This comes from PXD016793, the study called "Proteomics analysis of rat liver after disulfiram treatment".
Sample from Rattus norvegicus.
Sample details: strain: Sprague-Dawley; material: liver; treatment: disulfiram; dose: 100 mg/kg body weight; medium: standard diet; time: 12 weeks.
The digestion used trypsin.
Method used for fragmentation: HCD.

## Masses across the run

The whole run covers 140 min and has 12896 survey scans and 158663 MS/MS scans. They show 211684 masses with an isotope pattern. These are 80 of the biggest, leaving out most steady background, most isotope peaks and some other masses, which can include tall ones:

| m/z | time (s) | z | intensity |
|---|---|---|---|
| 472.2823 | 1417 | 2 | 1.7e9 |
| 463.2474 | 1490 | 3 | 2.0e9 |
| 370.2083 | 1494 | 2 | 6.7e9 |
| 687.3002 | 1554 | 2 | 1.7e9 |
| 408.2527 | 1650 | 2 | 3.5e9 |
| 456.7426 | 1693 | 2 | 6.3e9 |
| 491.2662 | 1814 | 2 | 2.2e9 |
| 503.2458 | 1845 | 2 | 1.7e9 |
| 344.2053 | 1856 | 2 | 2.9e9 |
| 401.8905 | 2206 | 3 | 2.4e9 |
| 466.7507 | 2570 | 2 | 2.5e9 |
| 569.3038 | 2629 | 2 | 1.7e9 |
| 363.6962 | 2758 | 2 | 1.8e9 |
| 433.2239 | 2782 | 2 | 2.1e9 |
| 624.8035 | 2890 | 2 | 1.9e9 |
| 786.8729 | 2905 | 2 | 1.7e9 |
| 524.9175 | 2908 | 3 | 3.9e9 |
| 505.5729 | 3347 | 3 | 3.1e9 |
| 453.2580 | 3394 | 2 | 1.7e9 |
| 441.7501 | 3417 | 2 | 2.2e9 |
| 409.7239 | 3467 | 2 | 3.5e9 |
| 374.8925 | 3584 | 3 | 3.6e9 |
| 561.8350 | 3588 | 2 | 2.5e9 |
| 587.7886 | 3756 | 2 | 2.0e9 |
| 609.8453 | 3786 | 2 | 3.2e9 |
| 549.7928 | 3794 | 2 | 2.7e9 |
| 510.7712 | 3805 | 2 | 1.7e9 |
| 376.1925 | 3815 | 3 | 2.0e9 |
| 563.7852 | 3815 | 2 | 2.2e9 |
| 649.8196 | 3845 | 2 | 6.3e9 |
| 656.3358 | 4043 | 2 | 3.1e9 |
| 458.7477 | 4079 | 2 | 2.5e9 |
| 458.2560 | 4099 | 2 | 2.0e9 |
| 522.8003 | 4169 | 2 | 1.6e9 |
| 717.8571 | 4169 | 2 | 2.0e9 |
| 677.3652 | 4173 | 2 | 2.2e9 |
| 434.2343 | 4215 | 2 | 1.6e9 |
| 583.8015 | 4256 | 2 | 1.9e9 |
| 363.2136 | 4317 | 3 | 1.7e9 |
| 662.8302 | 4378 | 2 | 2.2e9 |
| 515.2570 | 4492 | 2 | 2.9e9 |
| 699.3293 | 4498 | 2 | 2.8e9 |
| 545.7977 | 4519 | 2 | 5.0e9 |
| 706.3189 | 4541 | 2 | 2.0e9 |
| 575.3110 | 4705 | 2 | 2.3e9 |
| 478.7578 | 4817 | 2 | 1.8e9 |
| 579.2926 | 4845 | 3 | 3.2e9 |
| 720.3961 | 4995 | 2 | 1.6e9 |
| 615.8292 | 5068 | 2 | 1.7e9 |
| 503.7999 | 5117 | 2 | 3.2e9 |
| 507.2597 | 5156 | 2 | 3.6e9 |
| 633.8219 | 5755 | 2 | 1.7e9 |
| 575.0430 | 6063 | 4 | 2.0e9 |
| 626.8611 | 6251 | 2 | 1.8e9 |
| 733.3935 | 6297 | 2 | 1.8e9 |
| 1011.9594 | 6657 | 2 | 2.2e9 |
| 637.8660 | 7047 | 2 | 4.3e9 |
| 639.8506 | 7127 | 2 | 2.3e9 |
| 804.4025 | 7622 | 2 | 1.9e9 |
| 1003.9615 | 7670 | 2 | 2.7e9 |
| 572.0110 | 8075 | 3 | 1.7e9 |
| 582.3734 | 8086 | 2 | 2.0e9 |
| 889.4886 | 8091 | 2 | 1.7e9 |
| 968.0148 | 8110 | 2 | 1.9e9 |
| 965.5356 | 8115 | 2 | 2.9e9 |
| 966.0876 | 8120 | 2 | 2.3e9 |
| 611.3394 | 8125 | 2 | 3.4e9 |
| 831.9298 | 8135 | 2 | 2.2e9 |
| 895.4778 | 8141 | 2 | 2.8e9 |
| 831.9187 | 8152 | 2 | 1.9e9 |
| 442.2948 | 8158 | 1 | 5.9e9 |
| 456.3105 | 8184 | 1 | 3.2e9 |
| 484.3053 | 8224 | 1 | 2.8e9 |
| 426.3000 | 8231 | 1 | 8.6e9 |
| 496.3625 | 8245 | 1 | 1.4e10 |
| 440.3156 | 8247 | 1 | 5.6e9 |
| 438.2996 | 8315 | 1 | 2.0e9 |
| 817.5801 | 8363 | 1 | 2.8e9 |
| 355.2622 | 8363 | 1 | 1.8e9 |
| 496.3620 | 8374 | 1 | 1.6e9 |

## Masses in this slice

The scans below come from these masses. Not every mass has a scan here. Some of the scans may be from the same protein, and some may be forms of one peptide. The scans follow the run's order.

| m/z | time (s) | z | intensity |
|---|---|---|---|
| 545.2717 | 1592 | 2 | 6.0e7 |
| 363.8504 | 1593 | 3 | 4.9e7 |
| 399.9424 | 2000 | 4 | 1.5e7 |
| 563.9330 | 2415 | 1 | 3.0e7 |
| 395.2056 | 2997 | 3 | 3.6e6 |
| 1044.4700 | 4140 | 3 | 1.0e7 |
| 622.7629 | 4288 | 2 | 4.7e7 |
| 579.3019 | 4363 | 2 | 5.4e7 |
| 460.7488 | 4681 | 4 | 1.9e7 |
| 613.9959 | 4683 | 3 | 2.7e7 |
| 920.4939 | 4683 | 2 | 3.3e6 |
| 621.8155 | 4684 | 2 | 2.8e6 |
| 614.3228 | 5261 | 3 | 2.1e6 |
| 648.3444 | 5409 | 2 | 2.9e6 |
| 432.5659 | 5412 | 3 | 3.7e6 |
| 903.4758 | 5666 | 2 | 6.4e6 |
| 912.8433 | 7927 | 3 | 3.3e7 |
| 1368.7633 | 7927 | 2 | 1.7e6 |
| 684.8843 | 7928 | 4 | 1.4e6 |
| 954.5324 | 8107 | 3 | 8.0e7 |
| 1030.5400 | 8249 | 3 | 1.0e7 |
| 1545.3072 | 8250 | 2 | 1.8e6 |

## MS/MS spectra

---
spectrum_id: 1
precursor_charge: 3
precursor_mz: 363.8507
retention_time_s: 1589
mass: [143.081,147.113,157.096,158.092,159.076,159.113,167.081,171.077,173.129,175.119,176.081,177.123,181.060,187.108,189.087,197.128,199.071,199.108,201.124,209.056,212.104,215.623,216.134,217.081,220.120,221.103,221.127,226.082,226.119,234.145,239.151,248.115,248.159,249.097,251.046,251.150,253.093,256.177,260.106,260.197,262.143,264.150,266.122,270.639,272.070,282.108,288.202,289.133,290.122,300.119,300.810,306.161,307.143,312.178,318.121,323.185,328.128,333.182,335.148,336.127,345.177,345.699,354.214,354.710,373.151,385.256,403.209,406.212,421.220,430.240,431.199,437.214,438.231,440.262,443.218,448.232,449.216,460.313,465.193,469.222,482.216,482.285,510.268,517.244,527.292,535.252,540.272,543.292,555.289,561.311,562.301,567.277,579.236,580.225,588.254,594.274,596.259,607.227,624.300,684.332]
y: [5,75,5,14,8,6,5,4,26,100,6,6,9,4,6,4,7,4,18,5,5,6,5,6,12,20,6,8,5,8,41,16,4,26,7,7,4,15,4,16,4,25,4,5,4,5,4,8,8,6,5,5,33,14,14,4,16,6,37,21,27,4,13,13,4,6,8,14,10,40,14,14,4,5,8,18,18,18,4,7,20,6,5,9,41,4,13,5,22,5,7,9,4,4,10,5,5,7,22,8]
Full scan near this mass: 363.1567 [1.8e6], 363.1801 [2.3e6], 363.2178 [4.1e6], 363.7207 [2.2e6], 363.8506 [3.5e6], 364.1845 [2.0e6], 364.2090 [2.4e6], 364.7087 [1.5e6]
Proposed sequence: VRPSDEVC[+57.0215]K
Confidence: near certain
Fragment annotation:
- 147.11: y1+
- 239.15: b2-NH3+
- 256.18: b2+
- 289.13: y2-H2O+
- 307.14: y2+
- 406.21: y3+
- 440.26: b4+
- 517.24: y4-H2O+
- 527.29: a5+
- 535.25: y4+
- 555.29: b5+
- 684.33: b6+

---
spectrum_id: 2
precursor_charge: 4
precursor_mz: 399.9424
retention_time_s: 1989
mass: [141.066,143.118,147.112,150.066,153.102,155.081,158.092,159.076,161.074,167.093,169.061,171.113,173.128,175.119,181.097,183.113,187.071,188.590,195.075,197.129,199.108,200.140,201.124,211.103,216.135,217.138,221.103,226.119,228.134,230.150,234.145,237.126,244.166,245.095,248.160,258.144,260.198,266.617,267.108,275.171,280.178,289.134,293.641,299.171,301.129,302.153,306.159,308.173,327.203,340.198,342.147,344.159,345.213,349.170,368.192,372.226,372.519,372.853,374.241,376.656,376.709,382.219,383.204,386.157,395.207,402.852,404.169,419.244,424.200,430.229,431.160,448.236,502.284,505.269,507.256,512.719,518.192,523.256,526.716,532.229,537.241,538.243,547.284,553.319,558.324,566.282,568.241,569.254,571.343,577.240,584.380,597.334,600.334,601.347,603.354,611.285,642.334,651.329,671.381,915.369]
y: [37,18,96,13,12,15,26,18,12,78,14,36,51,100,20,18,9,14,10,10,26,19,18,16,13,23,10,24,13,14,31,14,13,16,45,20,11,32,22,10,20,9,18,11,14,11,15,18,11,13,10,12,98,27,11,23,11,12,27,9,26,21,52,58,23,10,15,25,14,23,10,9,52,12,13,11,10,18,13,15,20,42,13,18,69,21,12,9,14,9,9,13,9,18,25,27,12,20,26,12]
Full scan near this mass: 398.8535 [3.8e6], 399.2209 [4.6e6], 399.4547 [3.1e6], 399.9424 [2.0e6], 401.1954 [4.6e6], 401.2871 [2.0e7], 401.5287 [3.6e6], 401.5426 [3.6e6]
Proposed sequence: PM[+15.9949]ADSPHYHTVPTK
Confidence: very likely
Other possibilities: P[+15.9949]MADSPHYHTVPTK (long shot)
Fragment annotation, taking the likeliest candidate:
- 147.11: y1+
- 181.10: b2-CH4SO+
- 228.13: y6+++
- 230.15: y2-H2O+
- 245.10: b2+
- 248.16: y2+
- 327.20: y3-H2O+
- 345.21: y3+
- 376.66: b7++
- 431.16: b4+
- 518.19: b5+
- 526.72: b9++
- 577.24: b10++
- 915.37: b8+

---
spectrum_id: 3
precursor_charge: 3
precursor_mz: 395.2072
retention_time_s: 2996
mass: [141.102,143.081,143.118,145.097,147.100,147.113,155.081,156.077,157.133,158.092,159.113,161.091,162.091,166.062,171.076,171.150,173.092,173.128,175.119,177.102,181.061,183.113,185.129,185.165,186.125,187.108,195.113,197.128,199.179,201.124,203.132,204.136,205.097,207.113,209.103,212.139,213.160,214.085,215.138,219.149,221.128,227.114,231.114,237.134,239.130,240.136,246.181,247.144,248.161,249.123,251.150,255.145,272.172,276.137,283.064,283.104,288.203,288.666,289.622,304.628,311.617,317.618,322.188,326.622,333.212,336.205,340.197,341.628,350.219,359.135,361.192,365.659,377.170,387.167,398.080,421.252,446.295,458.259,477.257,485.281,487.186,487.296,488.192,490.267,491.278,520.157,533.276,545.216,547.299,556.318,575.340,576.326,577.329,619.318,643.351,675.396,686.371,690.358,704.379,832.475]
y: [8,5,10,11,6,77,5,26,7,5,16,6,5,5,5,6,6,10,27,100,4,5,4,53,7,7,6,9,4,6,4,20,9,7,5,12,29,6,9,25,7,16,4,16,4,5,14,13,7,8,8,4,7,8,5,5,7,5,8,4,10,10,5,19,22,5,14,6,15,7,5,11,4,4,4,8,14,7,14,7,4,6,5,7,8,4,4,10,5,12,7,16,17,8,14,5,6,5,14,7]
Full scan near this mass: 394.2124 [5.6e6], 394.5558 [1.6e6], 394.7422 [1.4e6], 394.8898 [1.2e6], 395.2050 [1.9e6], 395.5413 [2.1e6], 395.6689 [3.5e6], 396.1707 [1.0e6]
Proposed sequence: GFM[+15.9949]KEELSVK
Confidence: near certain
Fragment annotation:
- 147.11: y1+
- 177.10: a2+
- 205.10: b2+
- 215.14: y4-NH3++
- 246.18: y2+
- 333.21: y3+
- 446.30: y4+
- 575.34: y5+
- 686.37: y6-H2O+
- 704.38: y6+
- 832.48: y7+

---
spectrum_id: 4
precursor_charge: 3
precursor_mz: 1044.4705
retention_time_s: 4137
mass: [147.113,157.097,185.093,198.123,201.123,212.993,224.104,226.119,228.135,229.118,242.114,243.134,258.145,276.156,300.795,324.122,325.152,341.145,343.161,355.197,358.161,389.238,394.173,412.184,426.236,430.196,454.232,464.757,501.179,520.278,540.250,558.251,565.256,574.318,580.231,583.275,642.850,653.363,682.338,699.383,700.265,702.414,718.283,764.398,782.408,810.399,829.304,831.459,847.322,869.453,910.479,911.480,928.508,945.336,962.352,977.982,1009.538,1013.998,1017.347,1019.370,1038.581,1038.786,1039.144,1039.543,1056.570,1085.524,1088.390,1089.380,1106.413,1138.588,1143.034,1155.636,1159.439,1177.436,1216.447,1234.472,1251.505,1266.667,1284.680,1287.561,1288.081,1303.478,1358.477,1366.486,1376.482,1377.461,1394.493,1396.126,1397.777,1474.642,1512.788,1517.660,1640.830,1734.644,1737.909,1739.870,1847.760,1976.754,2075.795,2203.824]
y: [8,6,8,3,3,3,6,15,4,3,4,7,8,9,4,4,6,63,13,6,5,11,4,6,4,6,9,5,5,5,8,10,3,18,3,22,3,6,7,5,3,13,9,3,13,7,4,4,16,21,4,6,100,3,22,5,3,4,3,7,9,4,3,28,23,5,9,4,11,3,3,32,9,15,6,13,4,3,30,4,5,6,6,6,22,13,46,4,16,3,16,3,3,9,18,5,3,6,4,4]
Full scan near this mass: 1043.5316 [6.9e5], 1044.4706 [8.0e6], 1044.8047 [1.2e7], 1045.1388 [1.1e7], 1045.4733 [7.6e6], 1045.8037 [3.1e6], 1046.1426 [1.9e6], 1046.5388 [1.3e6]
Proposed sequence: PSGTSQC[+57.0215]EDGSAGC[+57.0215]PQDLEVQPEKGQLEK
Confidence: near certain
Fragment annotation:
- 147.11: y1+
- 157.10: a2+
- 185.09: b2+
- 198.12: int(PQ-CO)
- 201.12: int(DL-CO)
- 224.10: b3-H2O+
- 226.12: int(PQ)
- 228.14: int(VQ)
- 229.12: int(DL)
- 242.11: b3+
- 243.13: int(LE)
- 258.15: y2-H2O+
- 276.16: y2+
- 325.15: b4-H2O+
- 341.15: int(PQD)
- 343.16: b4+
- 355.20: int(PEK)
- 358.16: int(DLE)
- 389.24: y3+
- 412.18: b5-H2O+
- 430.20: b5+
- 454.23: int(PQDL)
- 464.76: y8++
- 501.18: int(C[+57.0215]PQD)
- 520.28: y9-NH3++
- 540.25: b6-H2O+
- 558.25: b6+
- 574.32: y5+
- 583.28: int(PQDLE)
- 642.85: y11++
- 653.36: int(PEKGQL)
- 682.34: int(PQDLEV)
- 699.38: y12++
- 700.27: b7-H2O+
- 702.41: y6+
- 718.28: b7+
- 829.30: b8-H2O+
- 831.46: y7+
- 847.32: b8+
- 869.45: y15++
- 911.48: y8-NH3+
- 928.51: y8+
- 945.34: b9-NH3+
- 962.35: b9+
- 977.98: y17++
- 1019.37: b10+
- 1038.79: precursor-NH3+++
- 1039.54: y9-NH3+
- 1056.57: y9+
- 1085.52: y20++
- 1088.39: b11-H2O+
- 1089.38: b11-NH3+
- 1106.41: b11+
- 1138.59: y10-NH3+
- 1143.03: y21++
- 1155.64: y10+
- 1159.44: b12-H2O+
- 1177.44: b12+
- 1216.45: b13-H2O+
- 1234.47: b13+
- 1266.67: y11-H2O+
- 1284.68: y11+
- 1287.56: y23++
- 1376.48: b14-H2O+
- 1377.46: b14-NH3+
- 1394.49: b14+
- 1397.78: y12+
- 1512.79: y13+
- 1517.66: y28++
- 1640.83: y14+
- 1734.64: b17+
- 1737.91: y15+
- 1976.75: b19+
- 2075.80: b20+

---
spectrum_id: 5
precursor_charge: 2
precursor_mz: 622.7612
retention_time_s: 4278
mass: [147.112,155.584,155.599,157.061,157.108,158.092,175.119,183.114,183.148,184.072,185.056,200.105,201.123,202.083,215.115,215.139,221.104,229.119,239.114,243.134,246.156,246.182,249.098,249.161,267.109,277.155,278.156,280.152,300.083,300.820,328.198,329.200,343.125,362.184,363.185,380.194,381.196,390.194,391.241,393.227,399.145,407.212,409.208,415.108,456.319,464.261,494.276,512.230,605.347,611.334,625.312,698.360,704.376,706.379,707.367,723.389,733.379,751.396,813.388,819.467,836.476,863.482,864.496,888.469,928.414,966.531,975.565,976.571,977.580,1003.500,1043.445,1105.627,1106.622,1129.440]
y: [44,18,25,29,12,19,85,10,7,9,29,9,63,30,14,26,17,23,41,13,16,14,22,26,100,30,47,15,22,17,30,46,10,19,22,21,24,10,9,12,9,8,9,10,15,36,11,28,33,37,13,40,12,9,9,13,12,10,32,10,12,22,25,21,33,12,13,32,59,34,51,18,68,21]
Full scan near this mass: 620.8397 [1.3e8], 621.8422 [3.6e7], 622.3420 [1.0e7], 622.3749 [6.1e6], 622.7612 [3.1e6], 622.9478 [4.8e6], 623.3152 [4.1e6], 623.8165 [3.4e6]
Proposed sequence: SNDDDSFAFAR
Confidence: near certain
Fragment annotation:
- 157.11: y1-H2O+
- 158.09: y1-NH3+
- 175.12: y1+
- 184.07: b2-H2O+
- 185.06: b2-NH3+
- 202.08: b2+
- 246.16: y2+
- 300.08: b3-NH3+
- 393.23: y3+
- 415.11: b4-NH3+
- 464.26: y4+
- 611.33: y5+
- 698.36: y6+
- 813.39: y7+
- 928.41: y8+
- 1043.45: y9+

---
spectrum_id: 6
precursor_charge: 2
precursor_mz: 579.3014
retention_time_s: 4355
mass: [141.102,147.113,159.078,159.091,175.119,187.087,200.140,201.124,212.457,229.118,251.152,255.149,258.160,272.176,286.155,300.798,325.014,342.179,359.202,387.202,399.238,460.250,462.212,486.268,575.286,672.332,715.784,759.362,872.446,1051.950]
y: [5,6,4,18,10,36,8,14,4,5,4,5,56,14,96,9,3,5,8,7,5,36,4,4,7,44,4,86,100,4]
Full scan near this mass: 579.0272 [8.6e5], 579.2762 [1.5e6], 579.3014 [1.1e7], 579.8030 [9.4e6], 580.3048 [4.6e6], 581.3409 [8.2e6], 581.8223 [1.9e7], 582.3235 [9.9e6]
Proposed sequence: VWISPDTPSR
Confidence: near certain
Fragment annotation:
- 159.09: imm(W)
- 175.12: y1+
- 201.12: int(IS)
- 258.16: a2+
- 286.16: b2+
- 342.18: y3-NH3+
- 359.20: y3+
- 387.20: int(WIS)
- 399.24: b3+
- 460.25: y4+
- 486.27: b4+
- 672.33: y6+
- 759.36: y7+
- 872.45: y8+

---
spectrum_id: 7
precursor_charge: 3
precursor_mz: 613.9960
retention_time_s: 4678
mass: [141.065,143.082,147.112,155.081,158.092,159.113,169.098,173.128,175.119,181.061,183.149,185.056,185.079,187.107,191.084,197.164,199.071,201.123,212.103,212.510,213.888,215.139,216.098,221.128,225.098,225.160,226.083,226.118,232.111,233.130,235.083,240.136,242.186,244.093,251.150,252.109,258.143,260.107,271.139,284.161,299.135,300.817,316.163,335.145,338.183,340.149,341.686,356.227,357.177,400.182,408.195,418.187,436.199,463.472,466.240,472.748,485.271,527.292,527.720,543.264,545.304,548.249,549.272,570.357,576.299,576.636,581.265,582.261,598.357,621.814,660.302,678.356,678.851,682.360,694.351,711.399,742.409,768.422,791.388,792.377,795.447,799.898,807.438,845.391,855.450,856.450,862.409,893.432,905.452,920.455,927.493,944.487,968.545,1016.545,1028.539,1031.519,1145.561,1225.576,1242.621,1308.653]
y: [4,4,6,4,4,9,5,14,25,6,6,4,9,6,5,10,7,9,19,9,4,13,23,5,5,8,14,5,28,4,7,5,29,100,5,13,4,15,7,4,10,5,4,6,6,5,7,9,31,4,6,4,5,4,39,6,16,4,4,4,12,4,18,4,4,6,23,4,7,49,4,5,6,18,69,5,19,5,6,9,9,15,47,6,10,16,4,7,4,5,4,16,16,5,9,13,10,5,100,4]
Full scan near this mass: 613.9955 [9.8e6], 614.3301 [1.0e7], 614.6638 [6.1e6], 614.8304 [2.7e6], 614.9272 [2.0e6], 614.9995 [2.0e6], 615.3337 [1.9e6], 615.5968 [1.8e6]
Proposed sequence: LKNEIPNSHILDQYR
Confidence: near certain
Fragment annotation:
- 158.09: y1-NH3+
- 175.12: y1+
- 212.10: int(PN)
- 216.10: int(NE-CO)
- 225.10: int(SH)
- 225.16: b2-NH3+
- 226.08: int(NE-H2O)
- 242.19: b2+
- 244.09: int(NE)
- 251.15: int(HI)
- 299.14: int(PNS)
- 338.18: y2+
- 356.23: b3+
- 357.18: int(NEI)
- 466.24: y3+
- 472.75: y7++
- 485.27: b4+
- 570.36: a5+
- 576.30: y14+++
- 576.64: y14+++ isotope
- 581.27: y4+
- 598.36: b5+
- 621.81: y10++
- 678.36: y11++
- 694.35: y5+
- 791.39: y13-NH3++
- 799.90: y13++
- 807.44: y6+
- 944.49: y7+
- 1031.52: y8+
- 1145.56: y9+
- 1225.58: y10-NH3+
- 1242.62: y10+

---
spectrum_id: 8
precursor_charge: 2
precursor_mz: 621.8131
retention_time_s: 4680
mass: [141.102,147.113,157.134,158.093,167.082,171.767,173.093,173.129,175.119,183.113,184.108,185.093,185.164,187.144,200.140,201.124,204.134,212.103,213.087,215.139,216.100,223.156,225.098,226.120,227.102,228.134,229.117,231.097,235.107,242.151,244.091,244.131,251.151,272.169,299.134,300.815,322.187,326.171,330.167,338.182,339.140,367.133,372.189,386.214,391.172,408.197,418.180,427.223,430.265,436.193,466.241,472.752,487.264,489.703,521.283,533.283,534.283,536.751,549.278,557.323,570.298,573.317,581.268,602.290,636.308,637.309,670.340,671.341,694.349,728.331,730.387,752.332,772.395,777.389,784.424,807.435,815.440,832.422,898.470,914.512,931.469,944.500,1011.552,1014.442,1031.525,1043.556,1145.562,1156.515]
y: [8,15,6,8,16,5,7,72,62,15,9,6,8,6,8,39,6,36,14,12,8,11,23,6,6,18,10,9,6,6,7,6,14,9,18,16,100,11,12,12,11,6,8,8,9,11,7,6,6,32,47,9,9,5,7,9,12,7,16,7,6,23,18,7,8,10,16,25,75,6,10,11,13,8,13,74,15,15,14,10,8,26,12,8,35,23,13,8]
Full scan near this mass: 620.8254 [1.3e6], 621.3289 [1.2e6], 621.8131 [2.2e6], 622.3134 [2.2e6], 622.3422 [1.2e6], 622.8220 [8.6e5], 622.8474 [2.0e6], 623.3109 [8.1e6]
Relative to scan 7, the neutral mass is about 597.35 Da lighter. The two peak together, so the shorter may have broken off the longer in the ion source. The peaks in common include that scan's y3+, y4+, y5+, y6+, y7+, y7++, y8+ and y9+.
Proposed sequence: PNSHILDQYR
Confidence: near certain
Fragment annotation:
- 158.09: y1-NH3+
- 175.12: y1+
- 184.11: a2+
- 212.10: b2+
- 299.13: b3+
- 338.18: y2+
- 339.14: int(NSH)
- 408.20: a4+
- 418.18: b4-H2O+
- 436.19: b4+
- 466.24: y3+
- 472.75: y7++
- 521.28: a5+
- 549.28: b5+
- 581.27: y4+
- 694.35: y5+
- 777.39: b7+
- 807.44: y6+
- 944.50: y7+
- 1031.53: y8+
- 1145.56: y9+

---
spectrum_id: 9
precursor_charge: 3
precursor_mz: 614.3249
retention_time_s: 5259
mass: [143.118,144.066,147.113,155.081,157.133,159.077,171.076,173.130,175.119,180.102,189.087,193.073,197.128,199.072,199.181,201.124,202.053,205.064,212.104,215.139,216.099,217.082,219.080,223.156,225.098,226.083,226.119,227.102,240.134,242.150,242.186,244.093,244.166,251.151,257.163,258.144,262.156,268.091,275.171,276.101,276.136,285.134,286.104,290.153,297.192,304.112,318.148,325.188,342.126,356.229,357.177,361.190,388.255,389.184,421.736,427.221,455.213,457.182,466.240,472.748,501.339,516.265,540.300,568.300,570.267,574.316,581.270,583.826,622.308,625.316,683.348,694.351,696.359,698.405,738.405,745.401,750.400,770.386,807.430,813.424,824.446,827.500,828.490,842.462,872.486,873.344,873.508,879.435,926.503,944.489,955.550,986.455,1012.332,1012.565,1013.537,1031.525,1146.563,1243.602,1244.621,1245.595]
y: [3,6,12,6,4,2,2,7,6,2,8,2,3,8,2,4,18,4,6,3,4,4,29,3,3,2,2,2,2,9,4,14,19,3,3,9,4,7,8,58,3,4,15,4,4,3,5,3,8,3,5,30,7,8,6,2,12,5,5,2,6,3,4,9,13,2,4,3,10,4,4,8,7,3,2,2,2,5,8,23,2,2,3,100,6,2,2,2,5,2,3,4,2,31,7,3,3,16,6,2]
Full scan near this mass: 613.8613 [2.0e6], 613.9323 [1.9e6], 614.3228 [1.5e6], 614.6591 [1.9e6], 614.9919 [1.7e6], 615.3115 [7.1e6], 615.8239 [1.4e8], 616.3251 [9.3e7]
Relative to scan 7, this peptide measures about 0.99 Da heavier. The peaks in common include that scan's y1+, y3+, y4+, y5+, y6+, y7+, y7++ and y8+. Moved by the same mass, divided by the ion's charge: that scan's y9+ to 1146.56, y10+ to 1243.60, y10++ to 622.31.
Proposed sequence: LKNEIPN[+0.9840]SHILDQYR
Confidence: very likely
Fragment annotation:
- 175.12: y1+
- 242.19: b2+
- 356.23: b3+
- 466.24: y3+
- 472.75: y7++
- 516.27: y8++
- 574.32: b10++
- 581.27: y4+
- 622.31: y10++
- 694.35: y5+
- 807.43: y6+
- 944.49: y7+
- 1031.53: y8+
- 1146.56: y9+
- 1243.60: y10+

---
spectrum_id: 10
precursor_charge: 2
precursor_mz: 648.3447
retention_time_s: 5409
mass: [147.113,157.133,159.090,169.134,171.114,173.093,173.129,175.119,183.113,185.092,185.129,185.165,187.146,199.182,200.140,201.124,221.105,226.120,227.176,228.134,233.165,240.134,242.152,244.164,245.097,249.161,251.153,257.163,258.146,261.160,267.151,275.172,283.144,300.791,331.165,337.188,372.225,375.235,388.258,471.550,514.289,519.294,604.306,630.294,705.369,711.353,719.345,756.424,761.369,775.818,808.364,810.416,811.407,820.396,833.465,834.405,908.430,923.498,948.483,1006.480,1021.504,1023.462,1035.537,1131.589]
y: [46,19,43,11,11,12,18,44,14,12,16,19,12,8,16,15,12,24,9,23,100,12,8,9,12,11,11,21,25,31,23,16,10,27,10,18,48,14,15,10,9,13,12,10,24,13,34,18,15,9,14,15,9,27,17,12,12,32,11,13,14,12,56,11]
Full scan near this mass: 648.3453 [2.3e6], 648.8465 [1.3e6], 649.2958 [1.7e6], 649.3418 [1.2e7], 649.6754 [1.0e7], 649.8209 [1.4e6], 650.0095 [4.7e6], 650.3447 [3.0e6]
Proposed sequence: FLSDKWMLQK
Confidence: near certain
Fragment annotation:
- 147.11: y1+
- 159.09: imm(W)
- 233.17: a2+
- 258.15: y2-NH3+
- 261.16: b2+
- 275.17: y2+
- 388.26: y3+
- 519.29: y4+
- 705.37: y5+
- 833.47: y6+
- 908.43: b7+
- 948.48: y7+
- 1021.50: b8+
- 1035.54: y8+
- 1131.59: y9-NH3+

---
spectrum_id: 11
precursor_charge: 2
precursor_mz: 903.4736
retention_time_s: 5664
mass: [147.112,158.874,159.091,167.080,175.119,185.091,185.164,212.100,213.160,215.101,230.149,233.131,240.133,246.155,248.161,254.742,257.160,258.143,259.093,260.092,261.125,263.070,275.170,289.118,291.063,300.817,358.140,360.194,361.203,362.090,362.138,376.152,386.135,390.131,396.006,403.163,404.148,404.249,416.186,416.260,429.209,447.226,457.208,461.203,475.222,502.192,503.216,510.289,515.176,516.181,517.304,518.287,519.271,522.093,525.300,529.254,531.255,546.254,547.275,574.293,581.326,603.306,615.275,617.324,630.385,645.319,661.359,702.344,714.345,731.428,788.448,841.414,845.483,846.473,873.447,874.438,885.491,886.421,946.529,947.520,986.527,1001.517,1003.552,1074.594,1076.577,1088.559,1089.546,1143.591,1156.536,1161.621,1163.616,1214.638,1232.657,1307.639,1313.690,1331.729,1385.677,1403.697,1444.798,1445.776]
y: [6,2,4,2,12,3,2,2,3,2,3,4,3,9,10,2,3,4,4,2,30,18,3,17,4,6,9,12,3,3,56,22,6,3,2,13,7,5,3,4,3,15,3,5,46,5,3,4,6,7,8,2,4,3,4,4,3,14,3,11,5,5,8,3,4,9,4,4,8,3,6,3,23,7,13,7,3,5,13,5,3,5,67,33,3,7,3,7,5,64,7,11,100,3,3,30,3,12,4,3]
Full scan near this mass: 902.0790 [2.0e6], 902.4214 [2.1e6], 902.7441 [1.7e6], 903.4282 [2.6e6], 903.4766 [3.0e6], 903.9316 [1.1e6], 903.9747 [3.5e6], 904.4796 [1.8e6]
Proposed sequence: VDM[+15.9949]LVASAGTGGTITGIAR
Confidence: near certain
Fragment annotation:
- 175.12: y1+
- 185.16: int(LV-CO)
- 213.16: int(LV)
- 215.10: b2+
- 233.13: int(M[+15.9949]L-CO)
- 240.13: int(VAS-H2O)
- 246.16: y2+
- 258.14: int(VAS)
- 261.13: int(M[+15.9949]L)
- 263.07: int(DM[+15.9949])
- 360.19: int(M[+15.9949]LV)
- 362.14: b3+
- 376.15: int(DM[+15.9949]L)
- 416.26: y4+
- 447.23: a4+
- 457.21: b4-H2O+
- 475.22: b4+
- 510.29: b5-CH4SO+
- 517.30: y5+
- 574.29: b5+
- 581.33: b6-CH4SO+
- 630.39: y6+
- 645.32: b6+
- 714.35: b7-H2O+
- 731.43: y7+
- 788.45: y8+
- 845.48: y9+
- 946.53: y10+
- 986.53: y11-NH3+
- 1003.55: y11+
- 1074.59: y12+
- 1143.59: y13-H2O+
- 1161.62: y13+
- 1214.64: y14-H2O+
- 1232.66: y14+
- 1331.73: y15+
- 1444.80: y16+

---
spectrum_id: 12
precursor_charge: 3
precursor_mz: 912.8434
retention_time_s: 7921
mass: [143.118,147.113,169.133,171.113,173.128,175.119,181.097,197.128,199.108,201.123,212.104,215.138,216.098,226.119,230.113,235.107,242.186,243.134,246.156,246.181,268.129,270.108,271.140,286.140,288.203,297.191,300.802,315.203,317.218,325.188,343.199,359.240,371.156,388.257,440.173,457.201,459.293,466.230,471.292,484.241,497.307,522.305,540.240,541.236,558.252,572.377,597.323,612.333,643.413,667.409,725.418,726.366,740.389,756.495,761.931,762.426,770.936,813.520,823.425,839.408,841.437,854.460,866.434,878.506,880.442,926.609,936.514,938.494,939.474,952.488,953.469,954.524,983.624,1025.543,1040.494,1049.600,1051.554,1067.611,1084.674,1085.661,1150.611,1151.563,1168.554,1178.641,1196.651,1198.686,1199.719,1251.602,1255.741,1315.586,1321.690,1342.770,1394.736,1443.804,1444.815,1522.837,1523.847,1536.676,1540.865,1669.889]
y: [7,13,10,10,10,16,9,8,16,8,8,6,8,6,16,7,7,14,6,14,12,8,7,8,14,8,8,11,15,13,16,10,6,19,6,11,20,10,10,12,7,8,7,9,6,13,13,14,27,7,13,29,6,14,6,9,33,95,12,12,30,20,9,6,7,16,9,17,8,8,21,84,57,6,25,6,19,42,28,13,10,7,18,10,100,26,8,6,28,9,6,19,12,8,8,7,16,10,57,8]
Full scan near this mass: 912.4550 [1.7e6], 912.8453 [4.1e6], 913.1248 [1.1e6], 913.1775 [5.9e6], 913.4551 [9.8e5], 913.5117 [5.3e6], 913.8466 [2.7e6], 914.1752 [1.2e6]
Proposed sequence: AGTLKPGDTIIEPTSGNTGIGLALAAAVK
Confidence: near certain
Fragment annotation:
- 143.12: int(GI-CO)
- 147.11: y1+
- 171.11: int(GI)
- 181.10: int(PT-H2O)
- 197.13: int(TL-H2O)
- 199.11: int(PT)
- 212.10: b3-H2O+
- 215.14: int(TL)
- 216.10: int(NT)
- 230.11: b3+
- 242.19: int(LK)
- 243.13: int(IE)
- 246.18: y2+
- 268.13: int(PTS-H2O)
- 270.11: int(PGD)
- 286.14: int(PTS)
- 315.20: a4+
- 317.22: y3+
- 325.19: b4-H2O+
- 343.20: b4+
- 371.16: int(PGDT)
- 388.26: y4+
- 457.20: int(PTSGN)
- 459.29: y5+
- 471.29: b5+
- 484.24: int(PGDTI)
- 558.25: int(PTSGNT)
- 572.38: y6+
- 597.32: int(PGDTII)
- 643.41: y7+
- 740.39: b8+
- 756.50: y8+
- 761.93: y17-H2O++
- 762.43: y17-NH3++
- 770.94: y17++
- 813.52: y9+
- 823.43: b9-H2O+
- 841.44: b9+
- 926.61: y10+
- 936.51: b10-H2O+
- 954.52: b10+
- 983.62: y11+
- 1049.60: b11-H2O+
- 1067.61: b11+
- 1084.67: y12+
- 1178.64: b12-H2O+
- 1196.65: b12+
- 1255.74: y14+
- 1342.77: y15+
- 1394.74: b14+
- 1443.80: y16+
- 1444.82: y16+ isotope
- 1523.85: y17-NH3+
- 1540.87: y17+

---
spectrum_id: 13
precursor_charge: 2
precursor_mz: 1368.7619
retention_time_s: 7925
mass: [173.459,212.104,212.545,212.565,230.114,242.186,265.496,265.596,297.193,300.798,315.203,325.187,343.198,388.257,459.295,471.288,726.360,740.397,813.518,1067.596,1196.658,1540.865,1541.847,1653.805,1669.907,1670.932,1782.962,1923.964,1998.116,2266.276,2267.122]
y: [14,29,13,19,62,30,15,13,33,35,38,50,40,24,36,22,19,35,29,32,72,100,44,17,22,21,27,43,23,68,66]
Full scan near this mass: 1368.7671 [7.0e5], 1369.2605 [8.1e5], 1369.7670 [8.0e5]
Same neutral mass as scan 12, in a different charge state and at about the same time. Recurring here: scan 12's b5+, b8+, b11+, b12+, y4+, y5+, y9+ and y17+.
Proposed sequence: AGTLKPGDTIIEPTSGNTGIGLALAAAVK
Confidence: very likely
Fragment annotation:
- 212.10: b3-H2O+
- 230.11: b3+
- 242.19: int(LK)
- 315.20: a4+
- 325.19: b4-H2O+
- 343.20: b4+
- 388.26: y4+
- 459.30: y5+
- 471.29: b5+
- 740.40: b8+
- 813.52: y9+
- 1067.60: b11+
- 1196.66: b12+
- 1540.87: y17+
- 1669.91: y18+
- 1782.96: y19+
- 1923.96: b20+

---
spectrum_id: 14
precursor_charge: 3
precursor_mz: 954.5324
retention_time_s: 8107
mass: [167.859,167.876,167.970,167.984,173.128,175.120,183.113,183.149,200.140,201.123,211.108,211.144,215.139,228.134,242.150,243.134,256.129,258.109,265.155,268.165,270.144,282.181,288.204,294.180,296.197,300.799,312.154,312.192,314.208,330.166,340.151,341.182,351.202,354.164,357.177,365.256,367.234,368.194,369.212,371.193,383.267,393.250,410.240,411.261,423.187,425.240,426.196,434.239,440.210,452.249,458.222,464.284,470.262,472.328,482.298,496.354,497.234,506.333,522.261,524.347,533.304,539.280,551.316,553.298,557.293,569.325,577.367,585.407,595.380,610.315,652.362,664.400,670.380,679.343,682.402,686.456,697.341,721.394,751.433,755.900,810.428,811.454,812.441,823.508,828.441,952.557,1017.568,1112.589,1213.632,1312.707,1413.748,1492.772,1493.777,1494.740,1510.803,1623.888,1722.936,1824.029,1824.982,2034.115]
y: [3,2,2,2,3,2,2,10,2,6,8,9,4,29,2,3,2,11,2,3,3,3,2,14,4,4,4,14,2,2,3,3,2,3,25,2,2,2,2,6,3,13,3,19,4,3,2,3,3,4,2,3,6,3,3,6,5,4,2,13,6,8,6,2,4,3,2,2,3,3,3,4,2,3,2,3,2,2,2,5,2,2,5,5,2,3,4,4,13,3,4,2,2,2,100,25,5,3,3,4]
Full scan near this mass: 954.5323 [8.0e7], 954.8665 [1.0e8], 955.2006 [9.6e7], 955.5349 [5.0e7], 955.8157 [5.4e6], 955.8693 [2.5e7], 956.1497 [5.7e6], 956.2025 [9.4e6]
Proposed sequence: VQELSLSAPLTVLPTVTC[+57.0215]EHTIAILR
Confidence: near certain
Fragment annotation:
- 173.13: int(LS-CO)
- 175.12: y1+
- 183.11: int(LS-H2O)
- 183.15: int(PL-CO)
- 200.14: a2+
- 201.12: int(LS)
- 211.11: b2-NH3+
- 211.14: int(PL)
- 215.14: int(LT)
- 228.13: b2+
- 243.13: int(EL)
- 256.13: int(SAP)
- 258.11: int(QE)
- 282.18: int(APL)
- 288.20: y2+
- 294.18: int(PLT-H2O)
- 296.20: int(LSL-H2O)
- 312.15: int(ELS-H2O)
- 312.19: int(PLT)
- 314.21: int(LSL)
- 330.17: int(ELS)
- 340.15: b3-NH3+
- 357.18: b3+
- 369.21: int(LSAP)
- 371.19: int(QEL)
- 411.26: int(PLTV)
- 452.25: b4-H2O+
- 458.22: int(QELS)
- 470.26: b4+
- 472.33: y4+
- 524.35: int(PLTVL)
- 539.28: b5-H2O+
- 557.29: b5+
- 585.41: y5+
- 652.36: b6-H2O+
- 670.38: b6+
- 686.46: y6+
- 755.90: y13++
- 810.43: b8-H2O+
- 812.44: y14++
- 823.51: y7+
- 828.44: b8+
- 952.56: y8+
- 1017.57: y18++
- 1112.59: y9+
- 1213.63: y10+
- 1312.71: y11+
- 1413.75: y12+
- 1492.77: y13-H2O+
- 1493.78: y13-NH3+
- 1510.80: y13+
- 1623.89: y14+
- 1722.94: y15+
- 1824.03: y16+
- 2034.12: y18+

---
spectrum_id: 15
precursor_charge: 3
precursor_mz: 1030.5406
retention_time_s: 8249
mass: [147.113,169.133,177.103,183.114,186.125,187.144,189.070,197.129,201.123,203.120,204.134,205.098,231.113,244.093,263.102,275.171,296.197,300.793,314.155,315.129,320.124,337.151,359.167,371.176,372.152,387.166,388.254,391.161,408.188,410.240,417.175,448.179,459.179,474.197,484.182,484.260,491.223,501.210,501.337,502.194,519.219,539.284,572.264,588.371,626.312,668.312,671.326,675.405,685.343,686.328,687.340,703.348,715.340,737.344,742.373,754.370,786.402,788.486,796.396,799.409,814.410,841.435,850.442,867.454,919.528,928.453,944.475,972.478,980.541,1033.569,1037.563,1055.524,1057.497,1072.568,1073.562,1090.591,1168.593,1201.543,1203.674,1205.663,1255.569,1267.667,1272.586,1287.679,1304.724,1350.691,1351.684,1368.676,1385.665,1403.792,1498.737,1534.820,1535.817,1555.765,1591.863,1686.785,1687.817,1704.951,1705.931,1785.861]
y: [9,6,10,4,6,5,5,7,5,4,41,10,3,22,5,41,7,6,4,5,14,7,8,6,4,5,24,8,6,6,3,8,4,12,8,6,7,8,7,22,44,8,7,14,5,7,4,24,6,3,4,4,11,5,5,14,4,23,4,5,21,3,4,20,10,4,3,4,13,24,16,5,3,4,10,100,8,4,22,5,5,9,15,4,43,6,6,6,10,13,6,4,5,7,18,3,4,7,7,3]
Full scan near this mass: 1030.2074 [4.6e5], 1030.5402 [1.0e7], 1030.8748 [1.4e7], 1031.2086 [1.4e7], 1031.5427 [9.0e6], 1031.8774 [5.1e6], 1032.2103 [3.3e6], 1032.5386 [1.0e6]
Proposed sequence: GFDQAPVVNESGAILGMVTLGNMLSSLLAGK
Confidence: near certain
Fragment annotation:
- 147.11: y1+
- 169.13: int(PV-CO)
- 177.10: a2+
- 183.11: int(VT-H2O)
- 186.13: y2-H2O+
- 189.07: int(GM)
- 197.13: int(PV)
- 201.12: int(VT)
- 204.13: y2+
- 205.10: b2+
- 244.09: int(DQ)
- 263.10: int(FD)
- 275.17: y3+
- 296.20: int(PVV)
- 315.13: int(DQA)
- 320.12: b3+
- 388.25: y4+
- 391.16: int(FDQ)
- 410.24: int(PVVN)
- 448.18: b4+
- 491.22: a5+
- 501.21: b5-H2O+
- 501.34: y5+
- 502.19: b5-NH3+
- 519.22: b5+
- 539.28: int(PVVNE)
- 588.37: y6+
- 626.31: int(PVVNES)
- 675.41: y7+
- 687.34: a7+
- 715.34: b7+
- 788.49: y8+
- 796.40: b8-H2O+
- 814.41: b8+
- 919.53: y9+
- 928.45: b9+
- 1033.57: y10+
- 1057.50: b10+
- 1072.57: y11-H2O+
- 1073.56: y11-NH3+
- 1090.59: y11+
- 1201.54: b12+
- 1203.67: y12+
- 1255.57: b13-NH3+
- 1272.59: b13+
- 1287.68: y13-NH3+
- 1304.72: y13+
- 1385.67: b14+
- 1403.79: y14+
- 1498.74: b15+
- 1534.82: y15+
- 1535.82: y15+ isotope
- 1555.77: b16+
- 1591.86: y16+
- 1704.95: y17+
- 1785.86: b18+

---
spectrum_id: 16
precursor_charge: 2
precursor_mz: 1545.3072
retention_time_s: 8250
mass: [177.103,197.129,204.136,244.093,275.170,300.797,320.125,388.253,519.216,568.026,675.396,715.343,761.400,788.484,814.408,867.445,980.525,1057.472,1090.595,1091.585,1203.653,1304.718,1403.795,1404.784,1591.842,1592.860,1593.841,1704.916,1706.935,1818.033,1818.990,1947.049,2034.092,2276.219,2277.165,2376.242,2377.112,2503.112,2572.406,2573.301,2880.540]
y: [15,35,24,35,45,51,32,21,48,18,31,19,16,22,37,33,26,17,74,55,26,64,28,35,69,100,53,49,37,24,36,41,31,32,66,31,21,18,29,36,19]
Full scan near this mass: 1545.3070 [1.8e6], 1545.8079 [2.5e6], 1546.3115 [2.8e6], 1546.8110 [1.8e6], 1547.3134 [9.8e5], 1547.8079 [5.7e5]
Same neutral mass as scan 15, in a different charge state and at about the same time. The peaks in common include that scan's y7+, y8+, y11+, y12+, y13+, y14+, y16+ and y17+.
Proposed sequence: GFDQAPVVNESGAILGMVTLGNMLSSLLAGK
Confidence: near certain
Fragment annotation:
- 177.10: a2+
- 197.13: int(PV)
- 204.14: y2+
- 244.09: int(DQ)
- 275.17: y3+
- 320.13: b3+
- 388.25: y4+
- 519.22: b5+
- 675.40: y7+
- 715.34: b7+
- 788.48: y8+
- 814.41: b8+
- 1090.60: y11+
- 1203.65: y12+
- 1304.72: y13+
- 1403.80: y14+
- 1591.84: y16+
- 1704.92: y17+
- 1818.03: y18+
- 2276.22: y23+

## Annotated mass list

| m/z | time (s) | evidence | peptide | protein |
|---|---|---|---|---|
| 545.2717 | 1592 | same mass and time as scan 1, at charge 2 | VRPSDEVC[+57.0215]K | Cbs |
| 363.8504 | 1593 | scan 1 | VRPSDEVC[+57.0215]K | Cbs |
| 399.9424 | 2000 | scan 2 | PM[+15.9949]ADSPHYHTVPTK (site uncertain) | Cbs |
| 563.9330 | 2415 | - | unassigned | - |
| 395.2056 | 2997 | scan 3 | GFM[+15.9949]KEELSVK | Cbs |
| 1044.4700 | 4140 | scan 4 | PSGTSQC[+57.0215]EDGSAGC[+57.0215]PQDLEVQPEKGQLEK | Cbs |
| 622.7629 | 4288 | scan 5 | SNDDDSFAFAR | Cbs |
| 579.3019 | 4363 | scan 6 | VWISPDTPSR | Cbs |
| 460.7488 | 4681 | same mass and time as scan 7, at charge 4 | LKNEIPNSHILDQYR | Cbs |
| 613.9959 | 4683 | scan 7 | LKNEIPNSHILDQYR | Cbs |
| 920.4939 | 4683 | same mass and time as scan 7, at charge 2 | LKNEIPNSHILDQYR | Cbs |
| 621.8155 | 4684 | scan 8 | PNSHILDQYR | Cbs |
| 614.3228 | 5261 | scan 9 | LKNEIPN[+0.9840]SHILDQYR | Cbs |
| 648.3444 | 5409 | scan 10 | FLSDKWMLQK | Cbs |
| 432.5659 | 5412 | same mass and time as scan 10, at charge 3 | FLSDKWMLQK | Cbs |
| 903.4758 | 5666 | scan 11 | VDM[+15.9949]LVASAGTGGTITGIAR | Cbs |
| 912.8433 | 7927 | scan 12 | AGTLKPGDTIIEPTSGNTGIGLALAAAVK | Cbs |
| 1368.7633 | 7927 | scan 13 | AGTLKPGDTIIEPTSGNTGIGLALAAAVK | Cbs |
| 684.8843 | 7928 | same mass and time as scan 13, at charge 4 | AGTLKPGDTIIEPTSGNTGIGLALAAAVK | Cbs |
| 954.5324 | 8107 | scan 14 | VQELSLSAPLTVLPTVTC[+57.0215]EHTIAILR | Cbs |
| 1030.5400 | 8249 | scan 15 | GFDQAPVVNESGAILGMVTLGNMLSSLLAGK | Cbs |
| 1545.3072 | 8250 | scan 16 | GFDQAPVVNESGAILGMVTLGNMLSSLLAGK | Cbs |

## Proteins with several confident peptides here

- Scans 1, 2, 3, 4, 5, 6, 7, 8, 9, 10, 11, 12, 13, 14, 15 and 16: 13 peptides of Cystathionine beta-synthase (Cbs, P32232). These scans cover residues 2-30, 39-48, 56-69, 130-158, 207-221, 245-263, 323-333, 382-401, 410-435 and 438-477 of its 561 residues.